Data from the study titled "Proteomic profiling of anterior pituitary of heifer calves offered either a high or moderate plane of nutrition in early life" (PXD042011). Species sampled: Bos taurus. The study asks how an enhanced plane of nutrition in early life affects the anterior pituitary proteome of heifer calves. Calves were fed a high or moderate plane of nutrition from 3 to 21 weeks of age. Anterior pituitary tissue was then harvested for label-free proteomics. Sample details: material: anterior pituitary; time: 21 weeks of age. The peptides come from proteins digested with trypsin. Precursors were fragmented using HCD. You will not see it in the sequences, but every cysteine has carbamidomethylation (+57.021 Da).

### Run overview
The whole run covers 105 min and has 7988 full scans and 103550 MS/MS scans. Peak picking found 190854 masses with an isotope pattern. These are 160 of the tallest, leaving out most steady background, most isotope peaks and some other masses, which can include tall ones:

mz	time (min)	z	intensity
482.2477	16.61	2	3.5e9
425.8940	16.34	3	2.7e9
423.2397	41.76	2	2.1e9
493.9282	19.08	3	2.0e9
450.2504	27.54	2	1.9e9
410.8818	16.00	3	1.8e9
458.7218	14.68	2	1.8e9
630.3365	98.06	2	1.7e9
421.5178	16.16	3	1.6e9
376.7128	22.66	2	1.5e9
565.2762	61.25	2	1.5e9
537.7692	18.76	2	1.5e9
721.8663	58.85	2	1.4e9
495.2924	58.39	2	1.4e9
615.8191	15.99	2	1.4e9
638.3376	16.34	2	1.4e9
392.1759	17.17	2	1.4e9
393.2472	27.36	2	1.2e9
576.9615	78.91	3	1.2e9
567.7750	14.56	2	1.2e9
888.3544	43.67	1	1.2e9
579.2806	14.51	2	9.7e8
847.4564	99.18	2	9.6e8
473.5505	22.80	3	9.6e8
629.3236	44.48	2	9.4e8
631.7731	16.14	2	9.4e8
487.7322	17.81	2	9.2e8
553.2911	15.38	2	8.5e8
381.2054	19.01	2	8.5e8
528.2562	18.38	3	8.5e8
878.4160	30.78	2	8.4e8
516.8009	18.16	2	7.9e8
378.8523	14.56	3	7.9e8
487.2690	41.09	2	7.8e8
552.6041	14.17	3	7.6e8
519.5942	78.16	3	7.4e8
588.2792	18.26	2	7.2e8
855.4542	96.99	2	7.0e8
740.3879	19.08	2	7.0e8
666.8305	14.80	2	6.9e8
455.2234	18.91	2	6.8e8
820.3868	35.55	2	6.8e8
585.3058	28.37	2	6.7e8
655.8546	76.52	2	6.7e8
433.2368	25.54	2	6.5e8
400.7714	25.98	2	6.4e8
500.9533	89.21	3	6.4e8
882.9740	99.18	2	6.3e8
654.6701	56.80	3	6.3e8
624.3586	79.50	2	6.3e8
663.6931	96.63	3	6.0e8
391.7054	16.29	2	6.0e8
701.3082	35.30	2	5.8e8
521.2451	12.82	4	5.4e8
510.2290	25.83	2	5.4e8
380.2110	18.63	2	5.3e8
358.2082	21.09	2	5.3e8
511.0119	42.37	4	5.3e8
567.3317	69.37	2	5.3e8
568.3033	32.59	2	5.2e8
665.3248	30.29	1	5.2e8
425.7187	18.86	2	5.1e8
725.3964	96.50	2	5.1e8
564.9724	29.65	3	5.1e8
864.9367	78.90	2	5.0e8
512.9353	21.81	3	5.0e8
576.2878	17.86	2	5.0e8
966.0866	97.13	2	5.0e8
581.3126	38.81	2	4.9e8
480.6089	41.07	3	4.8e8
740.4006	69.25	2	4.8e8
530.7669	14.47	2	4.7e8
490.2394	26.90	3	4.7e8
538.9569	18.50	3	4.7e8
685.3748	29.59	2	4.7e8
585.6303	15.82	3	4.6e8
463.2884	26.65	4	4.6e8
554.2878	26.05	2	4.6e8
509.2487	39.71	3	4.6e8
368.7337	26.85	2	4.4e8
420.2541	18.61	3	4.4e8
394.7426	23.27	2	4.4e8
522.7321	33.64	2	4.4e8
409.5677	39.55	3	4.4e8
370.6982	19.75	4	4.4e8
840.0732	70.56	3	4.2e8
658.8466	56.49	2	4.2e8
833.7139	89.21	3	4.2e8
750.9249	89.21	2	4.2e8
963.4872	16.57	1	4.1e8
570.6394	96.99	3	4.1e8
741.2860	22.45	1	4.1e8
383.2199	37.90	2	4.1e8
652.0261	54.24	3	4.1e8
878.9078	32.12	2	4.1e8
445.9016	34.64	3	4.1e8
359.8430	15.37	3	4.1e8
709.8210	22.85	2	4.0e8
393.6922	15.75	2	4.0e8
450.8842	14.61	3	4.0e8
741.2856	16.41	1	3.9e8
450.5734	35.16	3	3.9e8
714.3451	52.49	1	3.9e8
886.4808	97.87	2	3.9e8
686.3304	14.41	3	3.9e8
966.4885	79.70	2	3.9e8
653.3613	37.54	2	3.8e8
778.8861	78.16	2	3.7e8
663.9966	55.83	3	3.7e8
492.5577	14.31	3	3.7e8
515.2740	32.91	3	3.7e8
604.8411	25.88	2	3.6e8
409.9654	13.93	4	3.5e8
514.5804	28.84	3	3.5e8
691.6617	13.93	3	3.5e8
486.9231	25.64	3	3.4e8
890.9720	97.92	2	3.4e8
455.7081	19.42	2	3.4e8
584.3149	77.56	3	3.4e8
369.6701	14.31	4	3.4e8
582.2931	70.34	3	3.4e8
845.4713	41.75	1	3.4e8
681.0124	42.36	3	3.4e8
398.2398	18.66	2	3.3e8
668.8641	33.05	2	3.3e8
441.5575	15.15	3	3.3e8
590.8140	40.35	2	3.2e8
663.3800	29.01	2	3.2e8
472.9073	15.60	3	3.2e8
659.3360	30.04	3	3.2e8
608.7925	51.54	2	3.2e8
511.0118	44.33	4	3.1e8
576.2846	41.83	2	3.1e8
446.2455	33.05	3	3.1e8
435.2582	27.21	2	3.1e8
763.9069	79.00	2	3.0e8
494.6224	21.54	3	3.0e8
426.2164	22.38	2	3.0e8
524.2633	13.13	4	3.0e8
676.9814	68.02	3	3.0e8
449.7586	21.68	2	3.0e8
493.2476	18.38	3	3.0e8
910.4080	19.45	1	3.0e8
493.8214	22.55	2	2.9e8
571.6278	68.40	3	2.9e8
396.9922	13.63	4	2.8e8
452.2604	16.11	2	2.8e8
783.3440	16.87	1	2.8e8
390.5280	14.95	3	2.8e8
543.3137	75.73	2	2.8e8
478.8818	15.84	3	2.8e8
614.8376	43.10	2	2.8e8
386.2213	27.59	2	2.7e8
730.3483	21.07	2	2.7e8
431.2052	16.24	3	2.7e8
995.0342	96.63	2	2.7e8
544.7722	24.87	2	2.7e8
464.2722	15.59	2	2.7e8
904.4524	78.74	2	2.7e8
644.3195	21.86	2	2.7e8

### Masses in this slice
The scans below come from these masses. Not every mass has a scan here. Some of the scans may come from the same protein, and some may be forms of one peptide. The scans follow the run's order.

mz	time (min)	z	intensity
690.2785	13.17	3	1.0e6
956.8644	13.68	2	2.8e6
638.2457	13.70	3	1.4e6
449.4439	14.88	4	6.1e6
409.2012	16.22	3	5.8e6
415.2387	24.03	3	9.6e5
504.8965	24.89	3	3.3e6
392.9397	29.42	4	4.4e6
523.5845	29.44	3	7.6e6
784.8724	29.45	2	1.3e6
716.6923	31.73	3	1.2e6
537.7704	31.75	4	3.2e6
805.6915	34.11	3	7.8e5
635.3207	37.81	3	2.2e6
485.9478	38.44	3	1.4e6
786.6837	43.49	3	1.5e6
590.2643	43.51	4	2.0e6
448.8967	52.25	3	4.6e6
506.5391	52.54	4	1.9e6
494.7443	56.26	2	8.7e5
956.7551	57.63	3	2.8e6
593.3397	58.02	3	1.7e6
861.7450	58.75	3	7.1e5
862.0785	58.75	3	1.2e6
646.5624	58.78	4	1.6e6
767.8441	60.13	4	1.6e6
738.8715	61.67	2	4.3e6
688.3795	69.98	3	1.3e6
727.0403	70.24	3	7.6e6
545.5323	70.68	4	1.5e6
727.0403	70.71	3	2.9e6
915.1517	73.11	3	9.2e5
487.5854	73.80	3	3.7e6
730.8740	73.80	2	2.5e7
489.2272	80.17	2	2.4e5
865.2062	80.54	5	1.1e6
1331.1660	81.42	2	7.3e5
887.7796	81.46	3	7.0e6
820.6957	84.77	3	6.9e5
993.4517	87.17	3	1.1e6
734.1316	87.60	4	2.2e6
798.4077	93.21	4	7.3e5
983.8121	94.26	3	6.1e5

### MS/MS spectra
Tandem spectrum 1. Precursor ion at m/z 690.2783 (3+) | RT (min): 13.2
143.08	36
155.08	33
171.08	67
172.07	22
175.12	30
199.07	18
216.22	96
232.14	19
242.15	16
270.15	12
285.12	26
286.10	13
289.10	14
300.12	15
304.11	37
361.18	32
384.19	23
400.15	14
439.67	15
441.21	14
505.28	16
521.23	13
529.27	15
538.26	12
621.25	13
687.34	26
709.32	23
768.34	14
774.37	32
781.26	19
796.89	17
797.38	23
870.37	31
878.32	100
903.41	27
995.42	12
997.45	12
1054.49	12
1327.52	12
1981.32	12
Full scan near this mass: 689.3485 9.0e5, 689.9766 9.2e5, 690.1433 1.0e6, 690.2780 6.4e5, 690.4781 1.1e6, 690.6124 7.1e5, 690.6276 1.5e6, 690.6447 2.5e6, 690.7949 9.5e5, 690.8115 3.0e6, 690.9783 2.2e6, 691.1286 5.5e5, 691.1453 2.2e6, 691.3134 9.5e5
Peptide matches:
1. RATAESASECQPCDCNGR (0.99)
Fragment annotation: 175.12 (y1), 232.14 (y2), 439.67 (y7++), 529.27 (b5), 621.25 (y5), 687.34 (b7), 774.37 (b8), 781.26 (y6), 878.32 (y7), 903.41 (b9)

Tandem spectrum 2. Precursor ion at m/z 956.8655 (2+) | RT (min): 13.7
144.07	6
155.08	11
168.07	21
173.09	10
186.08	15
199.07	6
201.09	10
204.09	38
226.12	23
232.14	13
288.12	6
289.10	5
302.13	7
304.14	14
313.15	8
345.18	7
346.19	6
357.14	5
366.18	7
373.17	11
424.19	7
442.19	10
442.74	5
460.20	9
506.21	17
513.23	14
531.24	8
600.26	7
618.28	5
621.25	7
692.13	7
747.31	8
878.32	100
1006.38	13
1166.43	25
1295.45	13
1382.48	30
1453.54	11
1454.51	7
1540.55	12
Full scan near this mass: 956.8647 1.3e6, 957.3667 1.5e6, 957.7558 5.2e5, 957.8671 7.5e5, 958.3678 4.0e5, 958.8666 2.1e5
Against scan 1, the neutral mass is about 156.10 Da lighter. The peaks in common include that scan's y2, y5 and y7. Moved by the same mass: that scan's b5 to 373.17 (b4 here), b7 to 531.24 (b6 here), b8 to 618.28 (b7 here), b9 to 747.31 (b8 here).
Peptide matches:
1. ATAESASECQPCDCNGR (0.99)
Fragment annotation: 155.08 (b2-H2O), 173.09 (b2), 201.09 (AE internal), 226.12 (b3-H2O), 232.14 (y2), 288.12 (AES internal), 289.10 (CQ internal), 302.13 (TAE internal), 345.18 (a4), 346.19 (y3), 373.17 (b4), 442.19 (b5-H2O), 460.20 (b5), 506.21 (y4), 513.23 (b6-H2O), 531.24 (b6), 600.26 (b7-H2O), 618.28 (b7), 621.25 (y5), 747.31 (b8), 878.32 (y7), 1006.38 (y8), 1166.43 (y9), 1295.45 (y10), 1382.48 (y11), 1453.54 (y12), 1540.55 (y13)

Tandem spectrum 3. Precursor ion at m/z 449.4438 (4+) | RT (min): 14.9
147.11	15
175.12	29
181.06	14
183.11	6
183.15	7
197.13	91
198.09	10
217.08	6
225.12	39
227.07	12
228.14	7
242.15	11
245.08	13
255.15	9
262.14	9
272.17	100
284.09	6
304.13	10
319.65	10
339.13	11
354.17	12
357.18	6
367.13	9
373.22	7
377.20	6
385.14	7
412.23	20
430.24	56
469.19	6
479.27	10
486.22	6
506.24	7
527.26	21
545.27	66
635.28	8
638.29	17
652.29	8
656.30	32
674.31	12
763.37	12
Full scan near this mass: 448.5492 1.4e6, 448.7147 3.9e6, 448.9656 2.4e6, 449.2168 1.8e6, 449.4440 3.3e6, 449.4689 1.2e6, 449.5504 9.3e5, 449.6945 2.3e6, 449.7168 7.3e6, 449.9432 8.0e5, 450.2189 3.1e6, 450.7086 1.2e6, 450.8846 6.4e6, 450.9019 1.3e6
Peptide matches:
1. CNGHASECVKNEFDK (0.60)
2. none of these (0.40)
Fragment annotation: 147.11 (y1), 262.14 (y2), 652.29 (y5), 763.37 (y6-NH3)

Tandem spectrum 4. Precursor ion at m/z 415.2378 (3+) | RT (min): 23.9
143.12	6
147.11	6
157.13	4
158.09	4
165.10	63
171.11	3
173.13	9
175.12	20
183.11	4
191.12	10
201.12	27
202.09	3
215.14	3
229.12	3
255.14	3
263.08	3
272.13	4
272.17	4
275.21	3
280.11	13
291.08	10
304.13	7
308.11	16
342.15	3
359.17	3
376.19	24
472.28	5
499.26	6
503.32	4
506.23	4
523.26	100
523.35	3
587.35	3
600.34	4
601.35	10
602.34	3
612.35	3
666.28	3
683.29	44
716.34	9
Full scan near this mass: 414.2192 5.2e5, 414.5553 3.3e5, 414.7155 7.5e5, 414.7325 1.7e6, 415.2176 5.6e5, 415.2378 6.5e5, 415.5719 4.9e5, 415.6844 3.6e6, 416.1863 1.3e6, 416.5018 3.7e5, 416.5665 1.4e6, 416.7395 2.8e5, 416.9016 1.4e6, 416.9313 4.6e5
Peptide matches:
1. DIRNLEDIKK (0.90)
Fragment annotation: 147.11 (y1), 201.12 (a2), 229.12 (b2), 275.21 (y2), 499.26 (b4), 503.32 (y4), 612.35 (b5)

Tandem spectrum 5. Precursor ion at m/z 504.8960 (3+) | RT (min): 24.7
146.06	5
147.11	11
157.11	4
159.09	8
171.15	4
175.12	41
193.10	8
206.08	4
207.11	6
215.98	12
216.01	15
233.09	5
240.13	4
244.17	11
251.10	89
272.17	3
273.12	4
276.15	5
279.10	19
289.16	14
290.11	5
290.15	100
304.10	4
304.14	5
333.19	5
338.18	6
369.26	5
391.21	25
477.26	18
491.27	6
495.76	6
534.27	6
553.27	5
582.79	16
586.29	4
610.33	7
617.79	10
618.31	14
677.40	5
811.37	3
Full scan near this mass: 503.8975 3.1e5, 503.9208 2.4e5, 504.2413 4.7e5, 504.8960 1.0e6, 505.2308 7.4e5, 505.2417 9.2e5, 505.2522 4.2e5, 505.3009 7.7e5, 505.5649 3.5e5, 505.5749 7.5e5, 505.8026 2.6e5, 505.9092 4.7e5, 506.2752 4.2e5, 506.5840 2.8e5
Peptide matches:
1. DYEDLRDDMRGK (0.90)
Fragment annotation: 147.11 (y1), 251.10 (a2), 279.10 (b2), 491.27 (y4), 495.76 (y8++), 553.27 (y9++), 617.79 (y10++)

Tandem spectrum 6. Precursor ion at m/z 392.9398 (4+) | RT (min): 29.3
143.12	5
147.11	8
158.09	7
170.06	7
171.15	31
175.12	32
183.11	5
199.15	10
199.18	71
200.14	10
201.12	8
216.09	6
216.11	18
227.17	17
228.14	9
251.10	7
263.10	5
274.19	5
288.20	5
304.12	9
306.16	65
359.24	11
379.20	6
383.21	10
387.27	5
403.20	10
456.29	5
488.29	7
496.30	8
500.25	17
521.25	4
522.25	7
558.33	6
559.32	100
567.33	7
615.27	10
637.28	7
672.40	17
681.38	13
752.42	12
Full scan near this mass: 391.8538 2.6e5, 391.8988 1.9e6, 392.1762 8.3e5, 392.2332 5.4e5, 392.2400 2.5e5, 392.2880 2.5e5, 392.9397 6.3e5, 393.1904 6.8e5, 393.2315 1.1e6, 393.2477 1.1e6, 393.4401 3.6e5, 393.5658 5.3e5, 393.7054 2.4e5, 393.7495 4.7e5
Peptide matches:
1. LKDYEDLRDDMR (0.90)
Fragment annotation: 158.09 (y1-NH3), 175.12 (y1), 306.16 (y2), 403.20 (y6++)
Apparently also in the isolation window: VVAGVANALAHR/3 at m/z 393.23, with 383.21 (y3), 496.30 (y4), 567.33 (y5), 681.38 (y6), 752.42 (y7)

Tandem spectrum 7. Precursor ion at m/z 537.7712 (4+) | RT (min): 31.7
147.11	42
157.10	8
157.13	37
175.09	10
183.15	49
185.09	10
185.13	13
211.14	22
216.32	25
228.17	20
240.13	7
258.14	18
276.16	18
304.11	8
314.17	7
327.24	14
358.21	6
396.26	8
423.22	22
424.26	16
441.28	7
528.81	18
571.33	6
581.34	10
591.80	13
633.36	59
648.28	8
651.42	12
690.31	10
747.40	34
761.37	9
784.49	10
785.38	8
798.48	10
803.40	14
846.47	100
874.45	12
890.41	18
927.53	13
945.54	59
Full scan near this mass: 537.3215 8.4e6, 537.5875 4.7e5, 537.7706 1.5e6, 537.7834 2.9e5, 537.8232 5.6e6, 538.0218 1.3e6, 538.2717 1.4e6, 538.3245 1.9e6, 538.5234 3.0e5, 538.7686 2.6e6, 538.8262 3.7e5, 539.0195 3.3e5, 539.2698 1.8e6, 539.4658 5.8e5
Peptide matches:
1. SPPSYSALYPSSDSKPSHLK (0.90)
Fragment annotation: 147.11 (y1), 157.10 (a2), 185.09 (b2), 581.34 (y5), 591.80 (y11++), 690.31 (b7), 785.38 (b8-H2O), 803.40 (b8)
Apparently also in the isolation window: KVVNPLFEK/2 at m/z 537.32, with 228.17 (b2), 276.16 (y2), 327.24 (b3), 423.22 (y3), 441.28 (b4), 633.36 (y5), 651.42 (b6), 747.40 (y6), 798.48 (b7), 846.47 (y7), 927.53 (b8), 945.54 (y8)

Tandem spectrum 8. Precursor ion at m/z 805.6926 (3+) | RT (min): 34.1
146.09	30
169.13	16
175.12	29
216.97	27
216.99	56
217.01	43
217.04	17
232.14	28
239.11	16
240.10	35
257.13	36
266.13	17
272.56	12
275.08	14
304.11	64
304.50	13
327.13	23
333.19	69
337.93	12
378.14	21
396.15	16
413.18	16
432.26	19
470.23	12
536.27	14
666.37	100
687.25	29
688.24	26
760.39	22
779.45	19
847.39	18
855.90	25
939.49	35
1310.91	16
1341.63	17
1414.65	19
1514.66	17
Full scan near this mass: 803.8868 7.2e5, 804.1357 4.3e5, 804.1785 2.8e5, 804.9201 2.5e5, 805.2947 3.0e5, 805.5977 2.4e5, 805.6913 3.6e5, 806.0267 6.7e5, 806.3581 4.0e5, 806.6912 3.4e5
Peptide matches:
1. QQSSCNPVTGQCECLPHVTGR (0.99)
Fragment annotation: 175.12 (y1), 232.14 (y2), 239.11 (b2-H2O), 240.10 (b2-NH3), 257.13 (b2), 275.08 (CN internal), 327.13 (b3-NH3), 333.19 (y3), 413.18 (b4-H2O), 432.26 (y4), 666.37 (y6), 687.25 (b6-H2O), 688.24 (b6-NH3), 779.45 (y7), 847.39 (y15-NH3++), 855.90 (y15++), 939.49 (y8), 1514.66 (y13)

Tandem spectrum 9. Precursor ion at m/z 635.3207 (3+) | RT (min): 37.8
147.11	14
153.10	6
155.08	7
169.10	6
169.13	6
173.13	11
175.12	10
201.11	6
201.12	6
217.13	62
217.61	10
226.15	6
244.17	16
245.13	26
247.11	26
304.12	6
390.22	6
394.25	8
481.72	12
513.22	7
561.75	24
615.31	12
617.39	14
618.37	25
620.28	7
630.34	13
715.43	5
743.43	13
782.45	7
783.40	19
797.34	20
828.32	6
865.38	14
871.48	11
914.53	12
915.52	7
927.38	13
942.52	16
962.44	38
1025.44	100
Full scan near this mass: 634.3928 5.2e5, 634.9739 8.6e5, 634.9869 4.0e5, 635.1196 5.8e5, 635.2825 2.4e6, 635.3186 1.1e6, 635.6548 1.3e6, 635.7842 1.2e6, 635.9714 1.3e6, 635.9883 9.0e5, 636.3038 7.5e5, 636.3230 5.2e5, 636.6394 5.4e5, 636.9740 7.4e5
Peptide matches:
1. TARPFGIQAPGSTGQMER (0.90)
Fragment annotation: 155.08 (b2-H2O), 175.12 (y1), 481.72 (y9++), 620.28 (y5), 630.34 (b6), 715.43 (a7), 743.43 (b7), 865.38 (y8), 871.48 (b8), 942.52 (b9), 962.44 (y9)
Apparently also in the isolation window: FHPDTDDVPVPAPAGDQK/3 at m/z 635.97, with 147.11 (y1), 615.31 (y6), 783.40 (y8), 828.32 (b7), 927.38 (b8)

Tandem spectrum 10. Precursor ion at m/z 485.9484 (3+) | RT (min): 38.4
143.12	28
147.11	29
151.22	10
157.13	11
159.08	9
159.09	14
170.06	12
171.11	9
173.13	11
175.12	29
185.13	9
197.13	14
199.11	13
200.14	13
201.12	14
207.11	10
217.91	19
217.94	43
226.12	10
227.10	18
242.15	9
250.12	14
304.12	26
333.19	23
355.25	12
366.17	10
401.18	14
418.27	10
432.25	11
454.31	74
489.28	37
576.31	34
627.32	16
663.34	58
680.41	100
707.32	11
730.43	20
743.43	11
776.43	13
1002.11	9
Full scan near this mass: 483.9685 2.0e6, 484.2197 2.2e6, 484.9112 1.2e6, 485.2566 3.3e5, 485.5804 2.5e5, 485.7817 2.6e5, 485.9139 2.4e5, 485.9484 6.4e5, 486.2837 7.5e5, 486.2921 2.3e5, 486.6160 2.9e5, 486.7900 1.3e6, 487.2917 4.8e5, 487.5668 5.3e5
Peptide matches:
1. RVVVPELSSGVASR (0.99)
Fragment annotation: 143.12 (VA-CO internal), 159.08 (AS internal), 171.11 (VA internal), 173.13 (LS-CO internal), 175.12 (y1), 197.13 (VP internal), 199.11 (PE-CO internal), 201.12 (LS internal), 227.10 (PE internal), 333.19 (y3), 355.25 (b3), 432.25 (y4), 454.31 (b4), 489.28 (y5), 576.31 (y6), 663.34 (y7), 680.41 (b6), 776.43 (y8)

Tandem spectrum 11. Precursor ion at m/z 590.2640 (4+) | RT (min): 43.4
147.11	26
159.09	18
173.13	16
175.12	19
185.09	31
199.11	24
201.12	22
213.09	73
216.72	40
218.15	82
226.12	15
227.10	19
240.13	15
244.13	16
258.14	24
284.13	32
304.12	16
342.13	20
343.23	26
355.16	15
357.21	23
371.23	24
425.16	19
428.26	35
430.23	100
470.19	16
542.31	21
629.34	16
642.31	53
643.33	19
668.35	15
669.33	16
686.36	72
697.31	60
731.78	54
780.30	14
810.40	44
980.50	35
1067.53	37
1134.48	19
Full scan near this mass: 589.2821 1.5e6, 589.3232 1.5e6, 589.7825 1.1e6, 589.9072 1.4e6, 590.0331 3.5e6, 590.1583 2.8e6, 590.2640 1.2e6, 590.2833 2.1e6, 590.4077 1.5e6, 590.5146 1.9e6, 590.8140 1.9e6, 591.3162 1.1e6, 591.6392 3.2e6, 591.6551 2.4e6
Peptide matches:
1. RCELCDDGHFGDPLGSNGPVR (0.90)
Fragment annotation: 175.12 (y1), 428.26 (y4), 542.31 (y5), 629.34 (y6), 668.35 (y7-H2O), 669.33 (y7-NH3), 686.36 (y7), 731.78 (b12++), 780.30 (b13++)
Apparently also in the isolation window: ISGLIYEETR/2 at m/z 590.81, with 201.12 (b2), 258.14 (b3), 371.23 (b4), 697.31 (y5), 810.40 (y6), 980.50 (y8), 1067.53 (y9)

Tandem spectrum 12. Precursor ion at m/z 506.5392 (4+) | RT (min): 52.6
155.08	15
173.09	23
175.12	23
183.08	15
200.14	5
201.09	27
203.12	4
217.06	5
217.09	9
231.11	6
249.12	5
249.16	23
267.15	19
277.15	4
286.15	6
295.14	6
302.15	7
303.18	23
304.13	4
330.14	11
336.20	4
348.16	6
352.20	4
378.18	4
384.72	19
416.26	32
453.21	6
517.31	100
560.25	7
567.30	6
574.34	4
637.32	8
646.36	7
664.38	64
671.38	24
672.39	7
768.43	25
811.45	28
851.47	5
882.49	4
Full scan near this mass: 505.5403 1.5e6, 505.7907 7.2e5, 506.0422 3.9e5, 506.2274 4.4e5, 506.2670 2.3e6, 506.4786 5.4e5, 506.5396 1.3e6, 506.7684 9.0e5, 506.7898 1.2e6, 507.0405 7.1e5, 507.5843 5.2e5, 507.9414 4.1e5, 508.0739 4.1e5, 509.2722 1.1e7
Peptide matches:
1. LYSEVHLTLAKPPSVVNR (0.90)
Fragment annotation: 175.12 (y1), 249.16 (a2), 277.15 (b2), 336.20 (y6++), 352.20 (HLT internal), 384.72 (y7++), 453.21 (SEVH internal), 671.38 (y6), 768.43 (y7)
Apparently also in the isolation window: EAFFTIQR/2 at m/z 506.27, with 201.09 (b2), 303.18 (y2), 348.16 (b3), 416.26 (y3), 517.31 (y4), 664.38 (y5), 811.45 (y6), 882.49 (y7)

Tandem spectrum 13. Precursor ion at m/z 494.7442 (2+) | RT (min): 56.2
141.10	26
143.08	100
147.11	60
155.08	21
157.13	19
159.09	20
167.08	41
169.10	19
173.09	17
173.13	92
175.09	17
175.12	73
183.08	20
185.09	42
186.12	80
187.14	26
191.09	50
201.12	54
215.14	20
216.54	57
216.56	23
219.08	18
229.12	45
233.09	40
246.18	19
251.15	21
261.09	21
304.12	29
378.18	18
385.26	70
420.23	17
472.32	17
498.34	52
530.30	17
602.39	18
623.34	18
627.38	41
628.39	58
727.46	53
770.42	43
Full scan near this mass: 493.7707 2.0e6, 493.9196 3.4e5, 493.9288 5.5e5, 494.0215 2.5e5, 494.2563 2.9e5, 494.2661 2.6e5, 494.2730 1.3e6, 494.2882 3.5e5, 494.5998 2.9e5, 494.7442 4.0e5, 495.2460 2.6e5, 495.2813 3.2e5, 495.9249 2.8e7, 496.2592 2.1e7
Peptide matches:
1. SMFTFVEK (0.50)
2. none of these (0.50)
Fragment annotation: 147.11 (y1), 191.09 (a2), 219.08 (b2), 623.34 (y5), 770.42 (y6)

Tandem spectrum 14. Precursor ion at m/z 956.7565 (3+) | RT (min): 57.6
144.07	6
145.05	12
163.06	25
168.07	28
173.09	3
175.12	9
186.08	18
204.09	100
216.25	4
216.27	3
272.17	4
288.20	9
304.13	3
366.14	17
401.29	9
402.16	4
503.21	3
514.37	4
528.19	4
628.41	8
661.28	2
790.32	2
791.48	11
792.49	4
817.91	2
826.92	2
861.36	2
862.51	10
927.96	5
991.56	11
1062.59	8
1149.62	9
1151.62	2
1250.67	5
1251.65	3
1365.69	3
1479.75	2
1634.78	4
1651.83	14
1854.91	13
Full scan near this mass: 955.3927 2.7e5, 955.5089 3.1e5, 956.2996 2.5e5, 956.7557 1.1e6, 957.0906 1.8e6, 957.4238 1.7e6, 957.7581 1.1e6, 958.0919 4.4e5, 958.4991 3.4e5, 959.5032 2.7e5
Peptide matches:
1. TAN(+1216.42)DTSAEAYNLLLR (0.90)
Fragment annotation: 144.07 (oxonium HexNAc fragment), 168.07 (oxonium HexNAc-2H2O), 173.09 (b2), 175.12 (y1), 186.08 (oxonium HexNAc-H2O), 204.09 (oxonium HexNAc), 288.20 (y2), 366.14 (oxonium HexHexNAc), 401.29 (y3), 402.16 (b4), 503.21 (b5), 514.37 (y4), 528.19 (oxonium Hex2HexNAc), 628.41 (y5), 661.28 (b7), 790.32 (b8), 791.48 (y6), 861.36 (b9), 862.51 (y7), 927.96 (Y1++), 991.56 (y8), 1062.59 (y9), 1149.62 (y10), 1250.67 (y11), 1365.69 (y12), 1479.75 (y13), 1651.83 (Y0), 1854.91 (Y1)

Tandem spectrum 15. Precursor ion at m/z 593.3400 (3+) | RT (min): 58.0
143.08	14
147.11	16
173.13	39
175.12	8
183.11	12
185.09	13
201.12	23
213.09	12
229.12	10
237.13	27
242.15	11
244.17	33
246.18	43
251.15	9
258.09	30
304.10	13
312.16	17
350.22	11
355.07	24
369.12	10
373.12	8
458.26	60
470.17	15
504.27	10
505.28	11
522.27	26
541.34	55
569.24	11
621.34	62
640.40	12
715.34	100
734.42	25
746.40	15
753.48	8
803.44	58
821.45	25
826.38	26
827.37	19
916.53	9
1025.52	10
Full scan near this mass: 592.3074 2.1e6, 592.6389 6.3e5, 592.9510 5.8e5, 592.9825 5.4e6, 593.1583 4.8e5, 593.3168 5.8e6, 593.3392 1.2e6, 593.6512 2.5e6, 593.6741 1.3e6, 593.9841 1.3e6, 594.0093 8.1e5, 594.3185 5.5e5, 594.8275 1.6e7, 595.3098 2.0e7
Peptide matches:
1. AASPAKPSSLDLVPSLPK (0.90)
Fragment annotation: 143.08 (b2), 147.11 (y1), 244.17 (y2), 504.27 (b11-H2O++), 541.34 (y5), 640.40 (y6), 753.48 (y7), 1025.52 (b11)
Apparently also in the isolation window: VHLGDVISIQPCPDVK/3 at m/z 592.98, with 237.13 (b2), 246.18 (y2), 350.22 (b3), 458.26 (y4), 522.27 (b5), 621.34 (b6), 715.34 (y6), 734.42 (b7), 821.45 (b8)

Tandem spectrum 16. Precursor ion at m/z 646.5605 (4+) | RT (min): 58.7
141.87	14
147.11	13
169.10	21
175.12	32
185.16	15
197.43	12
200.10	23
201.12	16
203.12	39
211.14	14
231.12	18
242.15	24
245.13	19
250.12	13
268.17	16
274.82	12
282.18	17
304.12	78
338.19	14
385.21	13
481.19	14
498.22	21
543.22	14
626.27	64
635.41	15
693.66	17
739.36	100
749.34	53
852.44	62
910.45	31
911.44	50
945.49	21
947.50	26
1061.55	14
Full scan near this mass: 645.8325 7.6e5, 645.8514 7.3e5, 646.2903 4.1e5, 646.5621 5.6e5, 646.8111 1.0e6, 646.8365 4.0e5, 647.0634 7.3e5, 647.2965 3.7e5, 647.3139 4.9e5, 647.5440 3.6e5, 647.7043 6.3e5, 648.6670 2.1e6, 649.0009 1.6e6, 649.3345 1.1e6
Peptide matches:
1. RYEYHPVCADLQAQILQCYR (0.90)
Fragment annotation: 175.12 (y1), 338.19 (y2), 481.19 (y3-NH3), 498.22 (y3), 543.22 (PVCAD internal), 626.27 (y4), 739.36 (y5), 749.34 (b5), 852.44 (y6)

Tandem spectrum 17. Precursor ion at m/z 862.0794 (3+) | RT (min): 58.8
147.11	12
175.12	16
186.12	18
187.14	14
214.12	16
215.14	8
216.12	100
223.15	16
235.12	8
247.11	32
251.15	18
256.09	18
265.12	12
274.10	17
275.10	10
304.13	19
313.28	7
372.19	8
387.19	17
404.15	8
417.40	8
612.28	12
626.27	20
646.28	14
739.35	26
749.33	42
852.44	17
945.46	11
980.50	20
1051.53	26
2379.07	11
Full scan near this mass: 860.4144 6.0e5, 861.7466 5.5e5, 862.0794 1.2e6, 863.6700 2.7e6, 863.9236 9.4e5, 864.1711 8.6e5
Peptide matches:
1. RYEYHPVCADLQAQILQCYR at M+1 (0.99)
Fragment annotation: 175.12 (y1), 612.28 (b4), 626.27 (y4), 646.28 (b10++), 739.35 (y5), 749.33 (b5), 852.44 (y6), 945.46 (b7), 980.50 (y7), 1051.53 (y8)

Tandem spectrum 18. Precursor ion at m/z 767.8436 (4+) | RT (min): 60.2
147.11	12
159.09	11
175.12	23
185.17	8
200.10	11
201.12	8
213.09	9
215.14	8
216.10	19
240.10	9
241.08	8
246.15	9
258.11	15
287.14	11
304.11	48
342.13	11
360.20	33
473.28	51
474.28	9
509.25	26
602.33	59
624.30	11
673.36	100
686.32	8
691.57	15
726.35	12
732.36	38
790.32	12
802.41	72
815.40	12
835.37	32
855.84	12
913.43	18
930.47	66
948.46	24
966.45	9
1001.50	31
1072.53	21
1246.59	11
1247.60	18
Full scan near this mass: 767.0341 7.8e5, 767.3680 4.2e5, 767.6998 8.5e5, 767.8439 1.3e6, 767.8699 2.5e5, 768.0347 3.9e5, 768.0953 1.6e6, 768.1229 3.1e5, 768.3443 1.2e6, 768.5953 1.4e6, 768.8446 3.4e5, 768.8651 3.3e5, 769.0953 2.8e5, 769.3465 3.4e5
Peptide matches:
1. KKQEDADQDMMMAGMASQAAQEAEINAR (0.90)
Fragment annotation: 175.12 (y1), 200.10 (QA internal), 216.10 (SQ internal), 240.10 (QE-H2O internal), 246.15 (y2), 258.11 (QE internal), 287.14 (ASQ internal), 360.20 (y3), 473.28 (y4), 602.33 (y5), 673.36 (y6), 790.32 (b14++), 802.41 (y7), 815.40 (b7), 855.84 (b15++), 913.43 (y8-NH3), 930.47 (y8), 1001.50 (y9), 1072.53 (y10)

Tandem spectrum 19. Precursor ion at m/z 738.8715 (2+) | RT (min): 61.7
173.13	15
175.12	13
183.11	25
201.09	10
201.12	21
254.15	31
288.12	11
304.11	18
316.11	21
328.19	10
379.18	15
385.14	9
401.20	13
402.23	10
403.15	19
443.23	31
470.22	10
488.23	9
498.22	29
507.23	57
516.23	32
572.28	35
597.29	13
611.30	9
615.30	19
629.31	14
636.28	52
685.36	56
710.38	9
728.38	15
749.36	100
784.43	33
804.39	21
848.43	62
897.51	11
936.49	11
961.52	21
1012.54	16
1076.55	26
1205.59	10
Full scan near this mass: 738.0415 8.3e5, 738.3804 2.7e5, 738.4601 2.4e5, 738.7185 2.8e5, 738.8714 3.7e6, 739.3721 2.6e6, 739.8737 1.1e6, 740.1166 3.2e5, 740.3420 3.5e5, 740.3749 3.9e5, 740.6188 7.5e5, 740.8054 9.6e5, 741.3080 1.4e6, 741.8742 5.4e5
Peptide matches:
1. LSAEDLVLEGAGM(+15.99)R (0.99)
Fragment annotation: 173.13 (a2), 175.12 (y1), 183.11 (b2-H2O), 201.09 (AE internal), 201.12 (b2), 254.15 (b3-H2O), 288.12 (SAE internal), 316.11 (AED internal), 328.19 (DLV internal), 379.18 (y3), 401.20 (b4), 403.15 (SAED internal), 443.23 (y5-CH4SO), 488.23 (a5), 498.22 (b5-H2O), 507.23 (y5), 516.23 (b5), 572.28 (y6-CH4SO), 611.30 (b6-H2O), 629.31 (b6), 636.28 (y6), 685.36 (y7-CH4SO), 710.38 (b7-H2O), 728.38 (b7), 749.36 (y7), 784.43 (y8-CH4SO), 848.43 (y8), 897.51 (y9-CH4SO), 961.52 (y9), 1012.54 (y10-CH4SO), 1076.55 (y10), 1205.59 (y11)

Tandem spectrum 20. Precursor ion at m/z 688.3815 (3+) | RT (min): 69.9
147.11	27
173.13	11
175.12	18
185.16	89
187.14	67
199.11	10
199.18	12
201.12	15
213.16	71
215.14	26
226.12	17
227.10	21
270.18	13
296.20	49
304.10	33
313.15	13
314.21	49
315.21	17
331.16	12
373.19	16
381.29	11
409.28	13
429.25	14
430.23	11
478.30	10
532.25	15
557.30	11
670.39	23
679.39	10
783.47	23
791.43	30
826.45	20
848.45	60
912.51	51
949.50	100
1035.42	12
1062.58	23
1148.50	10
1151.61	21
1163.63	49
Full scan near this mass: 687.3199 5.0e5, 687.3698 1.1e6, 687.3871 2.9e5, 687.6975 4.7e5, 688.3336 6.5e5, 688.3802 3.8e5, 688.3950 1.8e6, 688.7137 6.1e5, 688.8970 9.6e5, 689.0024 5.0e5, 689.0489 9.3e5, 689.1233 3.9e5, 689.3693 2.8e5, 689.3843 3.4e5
Peptide matches:
1. TLRADLLEPEVFHLNPAK (0.99)
Fragment annotation: 147.11 (y1), 187.14 (a2), 201.12 (y2-NH3), 215.14 (b2), 315.21 (y3), 429.25 (y4), 557.30 (b5), 670.39 (b6), 679.39 (y6), 783.47 (b7), 826.45 (y7), 912.51 (b8), 1151.61 (y10)

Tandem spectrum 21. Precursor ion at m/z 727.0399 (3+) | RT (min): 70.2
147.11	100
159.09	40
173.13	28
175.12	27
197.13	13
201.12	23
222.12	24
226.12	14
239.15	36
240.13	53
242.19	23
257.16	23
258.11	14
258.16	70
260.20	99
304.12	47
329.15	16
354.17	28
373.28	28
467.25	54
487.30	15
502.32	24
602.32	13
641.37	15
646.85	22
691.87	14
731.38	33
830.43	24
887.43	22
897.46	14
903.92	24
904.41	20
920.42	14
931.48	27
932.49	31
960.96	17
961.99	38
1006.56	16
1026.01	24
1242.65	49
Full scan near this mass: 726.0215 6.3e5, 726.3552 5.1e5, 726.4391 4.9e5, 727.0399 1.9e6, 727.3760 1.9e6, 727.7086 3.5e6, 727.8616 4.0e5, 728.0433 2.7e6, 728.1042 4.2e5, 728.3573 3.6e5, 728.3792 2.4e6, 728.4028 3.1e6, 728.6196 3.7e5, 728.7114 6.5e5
Peptide matches:
1. KQEAAIMDYNRDIEEILK (0.99)
Fragment annotation: 147.11 (y1), 239.15 (b2-H2O), 240.13 (b2-NH3), 242.19 (y2-H2O), 257.16 (b2), 258.11 (QE internal), 260.20 (y2), 329.15 (QEA internal), 373.28 (y3), 502.32 (y4), 641.37 (b6), 646.85 (y10++), 887.43 (b8), 897.46 (y15++), 903.92 (b15++), 961.99 (y16++), 1026.01 (y17++)

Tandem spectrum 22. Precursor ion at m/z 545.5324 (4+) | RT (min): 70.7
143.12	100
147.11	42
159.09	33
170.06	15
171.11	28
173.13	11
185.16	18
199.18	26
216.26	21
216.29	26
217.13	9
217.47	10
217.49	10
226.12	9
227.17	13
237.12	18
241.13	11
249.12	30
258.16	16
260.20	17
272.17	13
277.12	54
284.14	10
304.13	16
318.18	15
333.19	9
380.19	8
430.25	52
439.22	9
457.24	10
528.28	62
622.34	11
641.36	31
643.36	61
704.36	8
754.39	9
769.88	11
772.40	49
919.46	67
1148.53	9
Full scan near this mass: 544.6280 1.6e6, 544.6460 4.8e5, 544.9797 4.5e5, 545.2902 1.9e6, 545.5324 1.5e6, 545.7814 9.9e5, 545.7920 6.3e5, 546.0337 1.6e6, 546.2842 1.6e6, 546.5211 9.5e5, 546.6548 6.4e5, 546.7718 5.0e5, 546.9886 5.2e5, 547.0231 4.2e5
The same neutral mass as scan 21, at another charge. The peaks in common include that scan's b6, y1 and y2.
Peptide matches:
1. KQEAAIMDYNRDIEEILK (0.90)
Fragment annotation: 147.11 (y1), 260.20 (y2), 430.25 (y7++), 439.22 (b4-H2O), 457.24 (b4), 528.28 (b5), 641.36 (b6), 704.36 (y11++), 754.39 (b7-H2O), 769.88 (y12++), 772.40 (b7)

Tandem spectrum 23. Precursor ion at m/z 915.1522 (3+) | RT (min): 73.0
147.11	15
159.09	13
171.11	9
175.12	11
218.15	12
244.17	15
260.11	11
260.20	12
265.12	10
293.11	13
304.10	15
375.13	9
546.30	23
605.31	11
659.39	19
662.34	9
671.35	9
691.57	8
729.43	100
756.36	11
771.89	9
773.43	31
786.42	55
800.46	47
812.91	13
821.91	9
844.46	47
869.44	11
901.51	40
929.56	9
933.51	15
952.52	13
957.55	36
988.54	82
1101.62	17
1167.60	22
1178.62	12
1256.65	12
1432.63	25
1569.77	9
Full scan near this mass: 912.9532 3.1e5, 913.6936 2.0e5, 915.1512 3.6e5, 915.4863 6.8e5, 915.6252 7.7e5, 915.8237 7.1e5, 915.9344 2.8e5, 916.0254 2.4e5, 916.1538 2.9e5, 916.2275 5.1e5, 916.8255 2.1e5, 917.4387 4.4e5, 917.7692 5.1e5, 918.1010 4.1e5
Peptide matches:
1. RPLGNFTPPPTYAETLSTAPLTSGVR (0.90)
Fragment annotation: 171.11 (LG internal), 175.12 (y1), 265.12 (TY internal), 662.34 (b12-H2O++), 671.35 (b12++), 729.43 (y7), 786.42 (b7), 800.46 (y8), 812.91 (b15-H2O++), 821.91 (b15++), 869.44 (b16-H2O++), 901.51 (y9), 988.54 (y10), 1101.62 (y11), 1178.62 (b11)

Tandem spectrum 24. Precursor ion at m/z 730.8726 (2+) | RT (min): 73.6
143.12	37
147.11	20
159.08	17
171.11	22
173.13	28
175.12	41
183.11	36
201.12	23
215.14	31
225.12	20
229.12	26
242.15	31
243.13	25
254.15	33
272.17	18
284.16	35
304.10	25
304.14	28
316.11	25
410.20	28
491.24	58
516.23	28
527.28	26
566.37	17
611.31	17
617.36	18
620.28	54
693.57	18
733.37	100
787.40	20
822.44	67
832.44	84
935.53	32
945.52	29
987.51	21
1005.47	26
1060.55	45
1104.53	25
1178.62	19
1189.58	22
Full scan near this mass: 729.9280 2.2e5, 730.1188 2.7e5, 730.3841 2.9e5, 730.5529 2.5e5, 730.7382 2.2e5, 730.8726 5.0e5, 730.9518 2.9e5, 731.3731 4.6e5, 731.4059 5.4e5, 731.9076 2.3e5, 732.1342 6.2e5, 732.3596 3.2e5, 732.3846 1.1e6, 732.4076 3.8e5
Against scan 19, this peptide measures about 16.00 Da lighter. The peaks in common include scan 19's b2, b5 and y1. Shifted by that mass: scan 19's y5 to 491.24, y6 to 620.28, y7 to 733.37, y8 to 832.44, y9 to 945.52.
Peptide matches:
1. LSAEDLVLEGAGMR (0.99)
Fragment annotation: 159.08 (SA internal), 173.13 (a2), 175.12 (y1), 183.11 (b2-H2O), 201.12 (b2), 215.14 (LE-CO internal), 225.12 (LE-H2O internal), 229.12 (DL internal), 243.13 (LE internal), 254.15 (b3-H2O), 316.11 (AED internal), 491.24 (y5), 516.23 (b5), 611.31 (b6-H2O), 620.28 (y6), 733.37 (y7), 832.44 (y8), 945.52 (y9), 1060.55 (y10), 1189.58 (y11)

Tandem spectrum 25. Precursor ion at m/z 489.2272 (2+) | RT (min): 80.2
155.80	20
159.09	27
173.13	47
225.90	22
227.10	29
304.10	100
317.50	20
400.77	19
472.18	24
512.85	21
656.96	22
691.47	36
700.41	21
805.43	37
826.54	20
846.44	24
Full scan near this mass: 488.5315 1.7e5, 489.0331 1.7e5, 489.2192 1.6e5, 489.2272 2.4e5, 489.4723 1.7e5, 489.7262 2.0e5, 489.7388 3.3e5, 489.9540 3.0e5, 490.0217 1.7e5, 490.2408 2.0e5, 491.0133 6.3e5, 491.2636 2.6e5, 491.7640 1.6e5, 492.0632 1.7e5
Peptide matches:
1. MGDNAVSQR (0.60)
2. none of these (0.40)
Fragment annotation: 304.10 (b3)

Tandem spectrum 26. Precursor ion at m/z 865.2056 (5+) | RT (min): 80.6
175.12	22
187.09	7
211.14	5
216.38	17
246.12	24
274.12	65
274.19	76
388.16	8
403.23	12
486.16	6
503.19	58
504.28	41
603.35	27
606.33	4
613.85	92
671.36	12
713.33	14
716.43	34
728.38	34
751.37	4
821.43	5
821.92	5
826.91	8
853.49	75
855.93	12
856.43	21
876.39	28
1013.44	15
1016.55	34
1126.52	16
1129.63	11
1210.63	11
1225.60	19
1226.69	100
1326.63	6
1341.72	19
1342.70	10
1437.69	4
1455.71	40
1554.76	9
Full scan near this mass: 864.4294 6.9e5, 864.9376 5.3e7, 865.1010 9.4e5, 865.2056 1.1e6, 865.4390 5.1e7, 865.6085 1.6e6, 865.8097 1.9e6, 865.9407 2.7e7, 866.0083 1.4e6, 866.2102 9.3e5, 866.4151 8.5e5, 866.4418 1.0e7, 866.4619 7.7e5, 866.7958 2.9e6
Peptide matches: no reliable match
Several fragments fit a peptide of similar m/z: SWNDPLYHLVTEVR/2 at m/z 864.94, with 175.12 (y1), 274.12 (b2), 274.19 (y2), 388.16 (b3), 403.23 (y3), 503.19 (b4), 504.28 (y4), 603.35 (y5), 713.33 (b6), 716.43 (y6), 853.49 (y7), 876.39 (b7), 1016.55 (y8), 1129.63 (y9), 1225.60 (b10), 1226.69 (y10), 1341.72 (y11), 1554.76 (b13)

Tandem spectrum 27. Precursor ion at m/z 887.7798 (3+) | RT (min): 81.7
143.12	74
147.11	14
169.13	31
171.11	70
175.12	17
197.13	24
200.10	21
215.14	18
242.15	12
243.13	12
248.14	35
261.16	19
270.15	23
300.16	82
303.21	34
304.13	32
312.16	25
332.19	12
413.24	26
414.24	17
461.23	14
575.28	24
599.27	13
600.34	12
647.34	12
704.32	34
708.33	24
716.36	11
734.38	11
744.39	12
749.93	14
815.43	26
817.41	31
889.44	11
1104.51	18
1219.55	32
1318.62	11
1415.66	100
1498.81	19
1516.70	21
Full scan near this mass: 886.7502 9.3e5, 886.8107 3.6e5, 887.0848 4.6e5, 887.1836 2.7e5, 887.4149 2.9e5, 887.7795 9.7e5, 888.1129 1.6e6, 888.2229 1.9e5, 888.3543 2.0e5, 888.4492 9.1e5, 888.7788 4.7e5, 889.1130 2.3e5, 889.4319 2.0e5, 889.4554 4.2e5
Peptide matches:
1. AVEIYASVAQLTPVDSEALENEANK (0.99)
Fragment annotation: 143.12 (a2), 147.11 (y1), 169.13 (PV-CO internal), 171.11 (b2), 197.13 (PV internal), 200.10 (AQ internal), 215.14 (LT internal), 242.15 (QL internal), 243.13 (EI internal), 261.16 (y2), 300.16 (b3), 312.16 (PVD internal), 332.19 (y3), 413.24 (b4), 414.24 (AQLT internal), 461.23 (y4), 575.28 (y5), 599.27 (PVDSEA internal), 647.34 (b6), 704.32 (y6), 708.33 (y13++), 716.36 (b7-H2O), 734.38 (b7), 815.43 (b8-H2O), 817.41 (y7), 1104.51 (y10), 1219.55 (y11), 1318.62 (y12), 1415.66 (y13), 1516.70 (y14)

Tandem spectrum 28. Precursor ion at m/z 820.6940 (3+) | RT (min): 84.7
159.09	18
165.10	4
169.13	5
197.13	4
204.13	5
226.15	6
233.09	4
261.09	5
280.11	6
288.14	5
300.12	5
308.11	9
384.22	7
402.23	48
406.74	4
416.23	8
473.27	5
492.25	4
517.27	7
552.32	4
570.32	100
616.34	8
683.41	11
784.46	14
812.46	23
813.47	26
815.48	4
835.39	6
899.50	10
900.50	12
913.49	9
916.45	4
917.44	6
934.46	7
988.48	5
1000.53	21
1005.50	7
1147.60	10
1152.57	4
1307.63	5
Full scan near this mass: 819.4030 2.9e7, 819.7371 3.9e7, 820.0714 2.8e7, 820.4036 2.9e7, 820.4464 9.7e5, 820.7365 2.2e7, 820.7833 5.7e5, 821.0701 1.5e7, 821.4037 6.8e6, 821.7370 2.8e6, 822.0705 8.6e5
Peptide matches: unassigned
Several fragments fit a peptide of similar m/z: YSIQNTQVAFCFSETIPAPTGK/3 at m/z 820.40, with 204.13 (y2), 402.23 (y4), 473.27 (y5), 492.25 (b4), 570.32 (y6), 683.41 (y7), 784.46 (y8), 835.39 (b7), 913.49 (y9), 934.46 (b8), 1000.53 (y10), 1005.50 (b9), 1147.60 (y11), 1152.57 (b10), 1307.63 (y12)

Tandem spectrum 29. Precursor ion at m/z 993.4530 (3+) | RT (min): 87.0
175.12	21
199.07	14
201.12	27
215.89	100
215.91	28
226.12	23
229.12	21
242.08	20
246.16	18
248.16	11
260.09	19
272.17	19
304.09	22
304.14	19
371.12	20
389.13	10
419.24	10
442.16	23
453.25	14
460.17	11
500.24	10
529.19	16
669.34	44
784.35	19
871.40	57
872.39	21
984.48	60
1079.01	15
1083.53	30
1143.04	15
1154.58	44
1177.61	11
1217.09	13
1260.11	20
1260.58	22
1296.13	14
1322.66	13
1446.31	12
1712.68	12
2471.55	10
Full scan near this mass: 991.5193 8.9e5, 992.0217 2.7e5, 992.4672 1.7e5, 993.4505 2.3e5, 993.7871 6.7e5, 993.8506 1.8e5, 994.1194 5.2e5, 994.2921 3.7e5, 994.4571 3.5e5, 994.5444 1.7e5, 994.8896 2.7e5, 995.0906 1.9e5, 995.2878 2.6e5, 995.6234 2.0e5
Peptide matches:
1. DGSEASFEWSSERQDIAVISDSYFPR (0.99)
Fragment annotation: 175.12 (y1), 201.12 (IS internal), 229.12 (DI internal), 242.08 (b3-H2O), 260.09 (b3), 272.17 (y2), 371.12 (b4-H2O), 389.13 (b4), 419.24 (y3), 442.16 (b5-H2O), 460.17 (b5), 529.19 (b6-H2O), 669.34 (y5), 784.35 (y6), 871.40 (y7), 984.48 (y8), 1083.53 (y9), 1143.04 (y19++), 1154.58 (y10), 1260.11 (y21++)

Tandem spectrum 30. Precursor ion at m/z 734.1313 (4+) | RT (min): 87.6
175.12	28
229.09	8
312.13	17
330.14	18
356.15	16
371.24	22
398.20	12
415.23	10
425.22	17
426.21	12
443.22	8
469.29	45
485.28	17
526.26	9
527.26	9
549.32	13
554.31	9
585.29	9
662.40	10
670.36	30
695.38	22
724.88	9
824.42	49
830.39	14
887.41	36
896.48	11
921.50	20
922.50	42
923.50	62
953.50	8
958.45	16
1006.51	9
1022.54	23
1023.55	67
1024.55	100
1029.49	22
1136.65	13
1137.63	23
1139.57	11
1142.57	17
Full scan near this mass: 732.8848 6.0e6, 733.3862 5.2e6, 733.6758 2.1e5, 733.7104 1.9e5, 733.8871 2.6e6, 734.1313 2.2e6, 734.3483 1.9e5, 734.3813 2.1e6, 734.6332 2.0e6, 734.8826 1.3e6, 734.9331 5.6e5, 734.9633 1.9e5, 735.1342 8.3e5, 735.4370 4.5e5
Peptide matches:
1. RAAVAPEEVSEVIFGHVLAAGCGQNPVR (0.99)
Fragment annotation: 175.12 (y1), 356.15 (PEE internal), 371.24 (y3), 469.29 (b5), 485.28 (y4), 549.32 (b6-NH3), 670.36 (y6), 695.38 (b7), 824.42 (b8), 830.39 (y7), 887.41 (y8), 923.50 (b9), 958.45 (y9), 1029.49 (y10), 1139.57 (b11), 1142.57 (y11)
Apparently also in the isolation window: GGNTLTGMALNFIR/2 at m/z 732.89, with 229.09 (b3), 330.14 (b4), 443.22 (b5), 662.40 (y5), 921.50 (y8), 1022.54 (y9)

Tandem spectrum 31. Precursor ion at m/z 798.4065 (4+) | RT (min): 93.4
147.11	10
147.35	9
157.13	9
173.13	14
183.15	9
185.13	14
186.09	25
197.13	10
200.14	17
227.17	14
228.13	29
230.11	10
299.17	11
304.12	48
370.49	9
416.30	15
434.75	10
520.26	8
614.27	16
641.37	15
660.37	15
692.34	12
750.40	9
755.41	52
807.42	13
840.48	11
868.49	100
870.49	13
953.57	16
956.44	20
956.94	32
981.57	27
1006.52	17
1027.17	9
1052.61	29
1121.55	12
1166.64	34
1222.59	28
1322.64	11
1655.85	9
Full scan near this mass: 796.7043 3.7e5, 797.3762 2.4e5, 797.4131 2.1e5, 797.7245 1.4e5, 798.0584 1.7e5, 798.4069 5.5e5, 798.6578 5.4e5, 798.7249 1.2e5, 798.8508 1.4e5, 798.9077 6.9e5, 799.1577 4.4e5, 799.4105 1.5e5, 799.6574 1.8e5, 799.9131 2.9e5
Peptide matches:
1. LRELENLIANLGTGDEMVTDQAFEDRLK (0.99)
Fragment annotation: 147.11 (y1), 157.13 (IA-CO internal), 185.13 (IA internal), 186.09 (AN internal), 200.14 (y3-NH3++), 227.17 (LI internal), 228.13 (NL internal), 299.17 (IAN internal), 416.30 (y3), 434.75 (b7++), 641.37 (b5), 660.37 (y5), 755.41 (b6), 807.42 (y6), 868.49 (b7), 956.44 (y17++), 956.94 (y17++ 13C), 981.57 (b8), 1006.52 (y8), 1052.61 (b9), 1121.55 (y9), 1166.64 (b10), 1222.59 (y10)

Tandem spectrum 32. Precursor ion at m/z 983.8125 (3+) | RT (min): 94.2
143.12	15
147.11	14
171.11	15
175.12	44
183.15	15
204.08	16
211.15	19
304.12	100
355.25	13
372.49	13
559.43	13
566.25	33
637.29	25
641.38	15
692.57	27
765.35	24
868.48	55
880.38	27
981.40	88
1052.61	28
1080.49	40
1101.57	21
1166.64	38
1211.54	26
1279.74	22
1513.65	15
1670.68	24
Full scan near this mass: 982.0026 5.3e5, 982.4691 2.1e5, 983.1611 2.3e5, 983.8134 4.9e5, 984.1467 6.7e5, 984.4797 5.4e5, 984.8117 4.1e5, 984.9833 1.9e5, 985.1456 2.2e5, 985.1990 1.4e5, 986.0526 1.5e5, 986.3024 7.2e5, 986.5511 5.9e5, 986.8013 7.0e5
Compared with scan 31, the neutral mass is about 241.18 Da lighter. The peaks in common include scan 31's b7, b9 and b10. Moved by the same mass: scan 31's y3 to 175.12 (y1 here), y8 to 765.35 (y6 here), y9 to 880.38 (y7 here).
Peptide matches:
1. LRELENLIANLGTGDEMVTDQAFEDR (0.90)
Fragment annotation: 143.12 (LG-CO internal), 171.11 (LG internal), 175.12 (y1), 566.25 (y4), 637.29 (y5), 765.35 (y6), 868.48 (b7), 880.38 (y7), 1052.61 (b9), 1080.49 (y9), 1166.64 (b10), 1211.54 (y10), 1279.74 (b11), 1670.68 (y15)

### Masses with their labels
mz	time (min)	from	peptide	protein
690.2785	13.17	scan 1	RATAESASECQPCDCNGR	LAMC1
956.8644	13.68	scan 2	ATAESASECQPCDCNGR	LAMC1
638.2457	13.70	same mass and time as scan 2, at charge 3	ATAESASECQPCDCNGR	LAMC1
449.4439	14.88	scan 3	CNGHASECVKNEFDK (uncertain)	LAMC1, if the peptide is right
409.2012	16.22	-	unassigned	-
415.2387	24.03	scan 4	DIRNLEDIKK	LAMC1
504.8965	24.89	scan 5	DYEDLRDDMRGK	LAMC1
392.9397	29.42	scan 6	LKDYEDLRDDMR	LAMC1
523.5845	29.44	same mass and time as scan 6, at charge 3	LKDYEDLRDDMR	LAMC1
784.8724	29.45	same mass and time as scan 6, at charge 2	LKDYEDLRDDMR	LAMC1
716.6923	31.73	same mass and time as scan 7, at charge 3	SPPSYSALYPSSDSKPSHLK	SYNPO
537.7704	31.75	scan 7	SPPSYSALYPSSDSKPSHLK	SYNPO
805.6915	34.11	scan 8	QQSSCNPVTGQCECLPHVTGR	LAMC1
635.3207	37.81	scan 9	TARPFGIQAPGSTGQMER	SYNPO
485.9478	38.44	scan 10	RVVVPELSSGVASR	PHIP
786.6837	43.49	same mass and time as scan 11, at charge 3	RCELCDDGHFGDPLGSNGPVR	LAMC1
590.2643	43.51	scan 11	RCELCDDGHFGDPLGSNGPVR	LAMC1
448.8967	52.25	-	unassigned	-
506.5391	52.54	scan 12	LYSEVHLTLAKPPSVVNR	SYNPO
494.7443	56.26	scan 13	SMFTFVEK (only a guess)	SYNPO, if the peptide is right
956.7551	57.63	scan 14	TAN(+1216.42)DTSAEAYNLLLR	LAMC1
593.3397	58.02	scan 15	AASPAKPSSLDLVPSLPK	SYNPO
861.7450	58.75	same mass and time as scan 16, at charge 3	RYEYHPVCADLQAQILQCYR	CHCHD3
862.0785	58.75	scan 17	RYEYHPVCADLQAQILQCYR at M+1	CHCHD3
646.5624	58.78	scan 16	RYEYHPVCADLQAQILQCYR	CHCHD3
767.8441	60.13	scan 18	KKQEDADQDMMMAGMASQAAQEAEINAR	LAMC1
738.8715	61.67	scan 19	LSAEDLVLEGAGM(+15.99)R	LAMC1
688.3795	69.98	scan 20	TLRADLLEPEVFHLNPAK	CPT2
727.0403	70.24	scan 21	KQEAAIMDYNRDIEEILK	LAMC1
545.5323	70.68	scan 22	KQEAAIMDYNRDIEEILK	LAMC1
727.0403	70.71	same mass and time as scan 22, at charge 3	KQEAAIMDYNRDIEEILK	LAMC1
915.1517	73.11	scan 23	RPLGNFTPPPTYAETLSTAPLTSGVR	SYNPO
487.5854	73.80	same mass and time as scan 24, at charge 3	LSAEDLVLEGAGMR	LAMC1
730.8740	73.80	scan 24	LSAEDLVLEGAGMR	LAMC1
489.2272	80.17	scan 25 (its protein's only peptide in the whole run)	MGDNAVSQR (uncertain)	AMDHD1, if the peptide is right (rests on one peptide)
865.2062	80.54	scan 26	unassigned	-
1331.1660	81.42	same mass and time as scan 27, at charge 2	AVEIYASVAQLTPVDSEALENEANK	LAMC1
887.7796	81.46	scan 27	AVEIYASVAQLTPVDSEALENEANK	LAMC1
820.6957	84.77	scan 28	unassigned	-
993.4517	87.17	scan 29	DGSEASFEWSSERQDIAVISDSYFPR	LAMC1
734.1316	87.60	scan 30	RAAVAPEEVSEVIFGHVLAAGCGQNPVR	ACAT2
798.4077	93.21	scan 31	LRELENLIANLGTGDEMVTDQAFEDRLK	LAMC1
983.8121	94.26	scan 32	LRELENLIANLGTGDEMVTDQAFEDR	LAMC1

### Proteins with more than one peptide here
- Scans 1, 2, 4, 5, 6, 8, 11, 14, 18, 19, 21, 22, 24, 27, 29, 31 and 32: 15 peptides of Laminin subunit gamma-1 (LAMC1, F1MD77). These scans cover residues 329-346, 531-556, 589-602, 802-822, 893-913, 1048-1075, 1202-1216, 1263-1287, 1303-1316, 1476-1503 and 1566-1593 of its 1608 residues. Scan 3 may belong here too.
- Scans 7, 9, 12, 15 and 23: 5 peptides of Synaptopodin (SYNPO, E1BA93). These scans cover residues 464-499, 553-598 and 830-847 of its 1128 residues. Scan 13 may belong here too.